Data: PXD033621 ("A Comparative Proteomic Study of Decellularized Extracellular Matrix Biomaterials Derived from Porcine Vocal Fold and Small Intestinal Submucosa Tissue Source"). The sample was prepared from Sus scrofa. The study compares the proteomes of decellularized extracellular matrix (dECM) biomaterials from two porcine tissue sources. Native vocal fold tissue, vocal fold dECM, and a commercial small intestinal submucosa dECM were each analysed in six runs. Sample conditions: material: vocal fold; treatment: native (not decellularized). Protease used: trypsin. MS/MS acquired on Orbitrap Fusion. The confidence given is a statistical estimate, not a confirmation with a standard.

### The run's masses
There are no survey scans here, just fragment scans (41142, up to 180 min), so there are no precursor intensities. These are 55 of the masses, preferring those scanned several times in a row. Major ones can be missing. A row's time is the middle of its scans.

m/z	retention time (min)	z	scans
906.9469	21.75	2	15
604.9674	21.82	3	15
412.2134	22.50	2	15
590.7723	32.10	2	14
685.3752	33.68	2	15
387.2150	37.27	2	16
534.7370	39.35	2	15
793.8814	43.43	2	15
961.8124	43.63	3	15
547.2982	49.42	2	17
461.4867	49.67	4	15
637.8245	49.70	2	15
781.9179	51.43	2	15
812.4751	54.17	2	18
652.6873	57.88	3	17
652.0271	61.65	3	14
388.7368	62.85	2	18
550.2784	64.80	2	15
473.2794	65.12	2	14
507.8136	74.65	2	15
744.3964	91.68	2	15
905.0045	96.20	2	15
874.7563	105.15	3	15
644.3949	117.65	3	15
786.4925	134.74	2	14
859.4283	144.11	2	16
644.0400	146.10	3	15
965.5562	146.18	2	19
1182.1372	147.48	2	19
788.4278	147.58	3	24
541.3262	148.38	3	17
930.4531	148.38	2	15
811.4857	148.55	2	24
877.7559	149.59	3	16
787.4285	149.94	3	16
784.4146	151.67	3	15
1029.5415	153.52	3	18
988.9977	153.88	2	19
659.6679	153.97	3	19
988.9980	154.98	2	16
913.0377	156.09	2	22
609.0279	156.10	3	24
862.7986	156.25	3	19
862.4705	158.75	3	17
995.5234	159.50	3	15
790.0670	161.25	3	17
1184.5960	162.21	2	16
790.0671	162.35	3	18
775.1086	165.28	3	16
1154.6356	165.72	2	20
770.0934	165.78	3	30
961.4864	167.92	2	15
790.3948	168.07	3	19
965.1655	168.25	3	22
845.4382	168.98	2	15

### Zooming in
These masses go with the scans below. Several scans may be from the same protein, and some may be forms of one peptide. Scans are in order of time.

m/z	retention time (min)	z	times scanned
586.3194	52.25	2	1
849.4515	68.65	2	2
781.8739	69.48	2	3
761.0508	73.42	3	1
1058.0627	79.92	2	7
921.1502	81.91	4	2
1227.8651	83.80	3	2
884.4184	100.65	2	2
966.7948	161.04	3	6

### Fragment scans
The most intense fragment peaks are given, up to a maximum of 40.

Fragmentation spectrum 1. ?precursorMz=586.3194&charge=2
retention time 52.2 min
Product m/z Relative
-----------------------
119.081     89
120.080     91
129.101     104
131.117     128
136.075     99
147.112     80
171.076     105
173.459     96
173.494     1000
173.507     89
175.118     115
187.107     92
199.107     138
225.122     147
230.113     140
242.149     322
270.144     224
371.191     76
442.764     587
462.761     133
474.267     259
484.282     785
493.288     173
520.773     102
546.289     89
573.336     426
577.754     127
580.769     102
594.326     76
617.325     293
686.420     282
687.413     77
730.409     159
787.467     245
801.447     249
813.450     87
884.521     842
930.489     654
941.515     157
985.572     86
Assignments: y1 (175.118), b2-17 (225.122), b2 (242.149), b3 (371.191), y9-18^2 (520.773), y4 (546.289), y5 (617.325), y6 (730.409), y7 (801.447), y8 (930.489)
What it could be:
1. LQEAIAELER: very strong, 99%
From: Plectin (A0A480IPA8)

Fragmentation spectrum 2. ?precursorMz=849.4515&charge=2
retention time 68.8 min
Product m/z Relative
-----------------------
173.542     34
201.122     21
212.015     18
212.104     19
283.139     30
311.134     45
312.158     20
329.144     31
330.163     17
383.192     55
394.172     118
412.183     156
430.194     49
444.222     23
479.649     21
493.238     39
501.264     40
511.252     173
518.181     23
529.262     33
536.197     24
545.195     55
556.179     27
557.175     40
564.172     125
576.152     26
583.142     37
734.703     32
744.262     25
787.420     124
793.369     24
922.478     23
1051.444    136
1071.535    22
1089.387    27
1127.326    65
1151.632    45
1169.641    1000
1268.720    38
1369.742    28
Assignments: int TV (201.122), b3-18 (311.134), b3 (329.144), b4-18 (412.183), b4 (430.194), a5 (501.264), b5-18 (511.252), b5 (529.262), y7 (787.420), y11-18 (1151.632), y11 (1169.641), y12 (1268.720)
What it could be:
1. EAQTVPATLPELEATK: strong, 90%
From: Plectin (A0A480IPA8)

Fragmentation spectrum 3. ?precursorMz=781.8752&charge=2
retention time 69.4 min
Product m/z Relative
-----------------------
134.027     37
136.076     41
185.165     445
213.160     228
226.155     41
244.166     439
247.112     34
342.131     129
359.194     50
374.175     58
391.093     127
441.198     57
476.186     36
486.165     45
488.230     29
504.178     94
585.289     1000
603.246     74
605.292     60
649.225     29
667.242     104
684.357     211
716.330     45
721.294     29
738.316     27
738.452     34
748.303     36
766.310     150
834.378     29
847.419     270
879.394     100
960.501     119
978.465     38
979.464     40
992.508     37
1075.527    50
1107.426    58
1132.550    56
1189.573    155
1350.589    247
Assignments: imm(Y) (136.076), a2 (185.165), b2 (213.160), y2-18 (226.155), y2 (244.166), int PED (342.131), y3 (359.194), b3 (374.175), int C(cm)GGD (391.093), int VPED (441.198), y5 (585.289), b6 (603.246), y6 (684.357), b7 (716.330), y7 (847.419), b8 (879.394), y8 (960.501), b9 (978.465), b9 iso1 (979.464), y10 (1132.550), y11 (1189.573), y12 (1350.589)
What it could be:
1. VLC(cm)GGDLYVPEDPK: very strong, 99%
From: 4-trimethylaminobutyraldehyde dehydrogenase (ALDH9A1, Q29228)

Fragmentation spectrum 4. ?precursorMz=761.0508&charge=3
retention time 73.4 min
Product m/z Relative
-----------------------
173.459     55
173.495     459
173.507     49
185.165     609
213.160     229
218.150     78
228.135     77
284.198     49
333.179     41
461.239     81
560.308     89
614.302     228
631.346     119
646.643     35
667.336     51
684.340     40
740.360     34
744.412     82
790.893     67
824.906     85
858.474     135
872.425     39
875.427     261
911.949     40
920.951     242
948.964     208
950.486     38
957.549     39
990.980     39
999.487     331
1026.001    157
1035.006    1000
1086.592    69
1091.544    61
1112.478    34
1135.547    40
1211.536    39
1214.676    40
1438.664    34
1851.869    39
Assignments: a2 (185.165), b2 (213.160), y2 (218.150), int NL (228.135), b3 (284.198), y3 (333.179), y4 (461.239), y5 (560.308), y6 (631.346), y15^2 (824.906), y8 (858.474), y16^2 (875.427), y17^2 (948.964), y9 (957.549), y18-17^2 (990.980), y18^2 (999.487), y19-18^2 (1026.001), y19^2 (1035.006), y10 (1086.592), y20^2 (1091.544), y11 (1214.676)
What it could be:
1. VIATFTC(cm)SGEKEVNLAVQDAK: very strong, 99%
From: 4-trimethylaminobutyraldehyde dehydrogenase (ALDH9A1, Q29228)

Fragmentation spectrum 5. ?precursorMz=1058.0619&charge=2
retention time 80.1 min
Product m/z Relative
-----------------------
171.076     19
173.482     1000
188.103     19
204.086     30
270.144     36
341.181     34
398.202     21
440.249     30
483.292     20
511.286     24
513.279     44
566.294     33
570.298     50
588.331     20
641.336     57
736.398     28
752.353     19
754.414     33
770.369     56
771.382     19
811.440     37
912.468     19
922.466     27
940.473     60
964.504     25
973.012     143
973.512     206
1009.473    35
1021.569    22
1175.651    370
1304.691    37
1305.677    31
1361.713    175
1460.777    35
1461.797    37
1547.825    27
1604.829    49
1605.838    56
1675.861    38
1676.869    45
Assignments: int P(ox)G (171.076), int P(ox)GV (270.144), b4 (341.181), int P(ox)GVAG (398.202), b5 (440.249), a6 (483.292), b6 (511.286), y5 (513.279), y6 (570.298), y13^2 (588.331), y7 (641.336), b9-18 (736.398), b9 (754.414), b10 (811.440), b11-18 (922.466), b11 (940.473), y22-17^2 (964.504), y22^2 (973.012), y22^2 iso1 (973.512), y11 (1021.569), y13 (1175.651), b15 (1304.691), b16 (1361.713), y16 (1460.777), y17 (1547.825), y18 (1604.829), y18 iso1 (1605.838), y19 (1675.861), y19 iso1 (1676.869)
What it could be:
1. GLP(ox)GVAGSVGEPGPLGIAGPP(ox)GAR: moderate, 70%
From: Collagen type I alpha 2 chain (COL1A2, A0A8W4FM91), if the peptide is right

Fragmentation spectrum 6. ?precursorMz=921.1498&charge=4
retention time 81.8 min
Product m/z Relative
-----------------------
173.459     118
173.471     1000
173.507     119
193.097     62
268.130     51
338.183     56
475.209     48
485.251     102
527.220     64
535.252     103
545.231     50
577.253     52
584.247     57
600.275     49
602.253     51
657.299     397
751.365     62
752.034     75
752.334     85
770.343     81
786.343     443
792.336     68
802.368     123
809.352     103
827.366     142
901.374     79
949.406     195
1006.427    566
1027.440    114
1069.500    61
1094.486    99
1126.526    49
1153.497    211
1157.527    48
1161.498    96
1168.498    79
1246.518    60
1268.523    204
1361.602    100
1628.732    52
Assignments: int GPP(ox) (268.130), y2 (338.183), y7^2 (475.209), y3 (485.251), b6-18 (527.220), int PP(ox)GP(ox)PG (535.252), b6 (545.231), y9^2 (577.253), b7-18 (584.247), y4 (600.275), b7 (602.253), y5 (657.299), b9-18 (752.334), b9 (770.343), y6 (786.343), b10-18 (809.352), b10 (827.366), y7 (949.406), y8 (1006.427), y19^2 (1027.440), b13 (1094.486), y9 (1153.497), y10 (1268.523), b16 (1361.602), b19 (1628.732)
What it could be:
1. GSQGSQGPAGPP(ox)GP(ox)PGPP(ox)GP(ox)PGPSGGGYDFGYEGDFYR: very weak, 10%
2. GSQGSQGPAGPP(ox)GP(ox)PGP(ox)PGPP(ox)GPSGGGYDFGYEGDFYR: very weak, 10%
3. GSQGSQGPAGPP(ox)GPP(ox)GP(ox)PGP(ox)PGPSGGGYDFGYEGDFYR: very weak, 10%
Positional isomers that this scan does not fully resolve.
From: Collagen type I alpha 2 chain (COL1A2, A0A8W4FM91), if the peptide is right

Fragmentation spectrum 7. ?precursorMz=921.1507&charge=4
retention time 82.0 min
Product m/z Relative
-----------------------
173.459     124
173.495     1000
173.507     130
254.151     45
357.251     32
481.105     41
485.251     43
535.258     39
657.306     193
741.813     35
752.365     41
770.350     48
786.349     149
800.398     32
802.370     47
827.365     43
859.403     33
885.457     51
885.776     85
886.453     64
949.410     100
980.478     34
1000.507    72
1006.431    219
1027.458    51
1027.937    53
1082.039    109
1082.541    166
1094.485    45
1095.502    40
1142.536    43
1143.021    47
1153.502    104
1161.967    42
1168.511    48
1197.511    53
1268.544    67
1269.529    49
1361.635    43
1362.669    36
Assignments: -
What it could be: no peptide assigned

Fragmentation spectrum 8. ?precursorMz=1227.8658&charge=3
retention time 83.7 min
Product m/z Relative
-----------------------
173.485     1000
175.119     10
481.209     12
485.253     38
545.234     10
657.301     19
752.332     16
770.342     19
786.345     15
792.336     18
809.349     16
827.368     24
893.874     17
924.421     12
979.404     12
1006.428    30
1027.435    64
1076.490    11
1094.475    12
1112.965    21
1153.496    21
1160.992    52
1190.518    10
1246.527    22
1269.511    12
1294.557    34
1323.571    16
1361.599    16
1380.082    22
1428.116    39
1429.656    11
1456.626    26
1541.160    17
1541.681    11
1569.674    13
Assignments: y1 (175.119), y3 (485.253), b6 (545.234), y5 (657.301), b9-18 (752.332), b9 (770.342), y6 (786.345), b10-18 (809.349), b10 (827.368), y16^2 (893.874), b11 (924.421), y8 (1006.428), y19^2 (1027.435), b13-18 (1076.490), y9 (1153.496), y22^2 (1160.992), b14-17 (1190.518), y25^2 (1294.557), b16 (1361.599), y28^2 (1428.116), y29^2 (1456.626)
What it could be:
1. GSQGSQGPAGPP(ox)GP(ox)PGPP(ox)GP(ox)PGPSGGGYDFGYEGDFYR: very weak, 15%
2. GSQGSQGPAGPP(ox)GP(ox)PGP(ox)PGPP(ox)GPSGGGYDFGYEGDFYR: very weak, 15%
3. GSQGSQGPAGPP(ox)GPP(ox)GP(ox)PGP(ox)PGPSGGGYDFGYEGDFYR: very weak, 10%
Positional isomers that this scan does not fully resolve.
From: Collagen type I alpha 2 chain (COL1A2, A0A8W4FM91), if the peptide is right

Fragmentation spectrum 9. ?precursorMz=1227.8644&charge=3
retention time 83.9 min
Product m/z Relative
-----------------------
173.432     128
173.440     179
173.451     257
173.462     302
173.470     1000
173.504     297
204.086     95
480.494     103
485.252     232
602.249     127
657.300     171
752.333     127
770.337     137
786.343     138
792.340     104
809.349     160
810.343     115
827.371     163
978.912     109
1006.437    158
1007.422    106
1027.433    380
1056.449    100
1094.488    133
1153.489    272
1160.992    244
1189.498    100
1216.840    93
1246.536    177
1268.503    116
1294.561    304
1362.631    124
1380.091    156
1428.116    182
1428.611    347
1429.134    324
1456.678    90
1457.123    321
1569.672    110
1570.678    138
Assignments: y3 (485.252), b7 (602.249), y5 (657.300), b9-18 (752.333), b9 (770.337), y6 (786.343), b10-18 (809.349), b10-17 (810.343), b10 (827.371), y18^2 (978.912), y8 (1006.437), y19^2 (1027.433), b13 (1094.488), y9 (1153.489), y22^2 (1160.992), y23^2 (1189.498), y10 (1268.503), y25^2 (1294.561), y28^2 (1428.116), y28^2 iso1 (1428.611)
What it could be:
1. GSQGSQGPAGP(ox)PGPP(ox)GP(ox)PGPP(ox)GPSGGGYDFGYEGDFYR: very weak, 10%
2. GSQGSQGPAGPP(ox)GP(ox)PGP(ox)PGPP(ox)GPSGGGYDFGYEGDFYR: very weak, 10%
3. GSQGSQGPAGP(ox)PGP(ox)PGPP(ox)GPP(ox)GPSGGGYDFGYEGDFYR: very weak, 10%
Positional isomers that this scan does not fully resolve.
From: Collagen type I alpha 2 chain (COL1A2, A0A8W4FM91), if the peptide is right

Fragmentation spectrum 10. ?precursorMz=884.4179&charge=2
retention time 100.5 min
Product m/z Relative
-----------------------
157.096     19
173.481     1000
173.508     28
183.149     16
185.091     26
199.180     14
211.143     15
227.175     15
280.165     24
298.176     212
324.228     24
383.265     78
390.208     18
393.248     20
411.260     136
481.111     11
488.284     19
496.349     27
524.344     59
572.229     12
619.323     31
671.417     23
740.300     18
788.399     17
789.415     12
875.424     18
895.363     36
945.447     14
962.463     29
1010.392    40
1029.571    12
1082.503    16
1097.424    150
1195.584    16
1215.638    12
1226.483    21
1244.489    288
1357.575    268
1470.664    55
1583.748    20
Assignments: a2 (157.096), int PL-28 (183.149), b2 (185.091), int LI-28 (199.180), int PL (211.143), int LI (227.175), b3-18 (280.165), b3 (298.176), int PLI (324.228), a4 (383.265), b4-18 (393.248), b4 (411.260), y5 (488.284), a5 (496.349), b5 (524.344), y6 (619.323), b6 (671.417), y8 (895.363), y9 (1010.392), y10 (1097.424), y11-18 (1226.483), y11 (1244.489), y12 (1357.575), y13 (1470.664), y14 (1583.748)
What it could be:
1. SPLIIFSDC(cm)DMGNAVK: very strong, 99%
From: 4-trimethylaminobutyraldehyde dehydrogenase (ALDH9A1, Q29228)

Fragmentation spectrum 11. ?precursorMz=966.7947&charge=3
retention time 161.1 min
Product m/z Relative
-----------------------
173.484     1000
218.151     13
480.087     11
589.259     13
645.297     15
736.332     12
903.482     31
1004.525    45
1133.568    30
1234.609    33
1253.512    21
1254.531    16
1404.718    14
Assignments: y2 (218.151), b5 (589.259), b6 (736.332), y9 (903.482), y10 (1004.525), y11 (1133.568), y12 (1234.609), b10 (1253.512), y14 (1404.718)
What it could be:
1. FDPTQFQDC(cm)IIQGLTETGTDLEAVAK: strong, 90%
From: Basic leucine zipper and W2 domains 1 (BZW1, A0A8D1D6Y3)

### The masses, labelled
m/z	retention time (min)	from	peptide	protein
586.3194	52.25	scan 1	LQEAIAELER	Plectin (A0A480IPA8)
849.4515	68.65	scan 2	EAQTVPATLPELEATK	Plectin (A0A480IPA8)
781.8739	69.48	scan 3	VLC(cm)GGDLYVPEDPK	ALDH9A1
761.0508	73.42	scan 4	VIATFTC(cm)SGEKEVNLAVQDAK	ALDH9A1
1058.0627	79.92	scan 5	GLP(ox)GVAGSVGEPGPLGIAGPP(ox)GAR (uncertain)	COL1A2, if the peptide is right
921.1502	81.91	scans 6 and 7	GSQGSQGPAGPP(ox)GP(ox)PGPP(ox)GP(ox)PGPSGGGYDFGYEGDFYR (only a guess)	COL1A2, if the peptide is right
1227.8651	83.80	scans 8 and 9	GSQGSQGPAGPP(ox)GP(ox)PGPP(ox)GP(ox)PGPSGGGYDFGYEGDFYR (only a guess)	COL1A2, if the peptide is right
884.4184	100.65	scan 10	SPLIIFSDC(cm)DMGNAVK	ALDH9A1
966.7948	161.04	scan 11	FDPTQFQDC(cm)IIQGLTETGTDLEAVAK	BZW1

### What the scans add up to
- Scans 1 and 2: 2 peptides of Plectin (A0A480IPA8). These scans cover residues 1098-1113 and 2432-2441 of its 4531 residues.
- Scans 3, 4 and 10: 3 peptides of 4-trimethylaminobutyraldehyde dehydrogenase (ALDH9A1, Q29228). These scans cover residues 39-59, 259-274 and 353-366 of its 494 residues.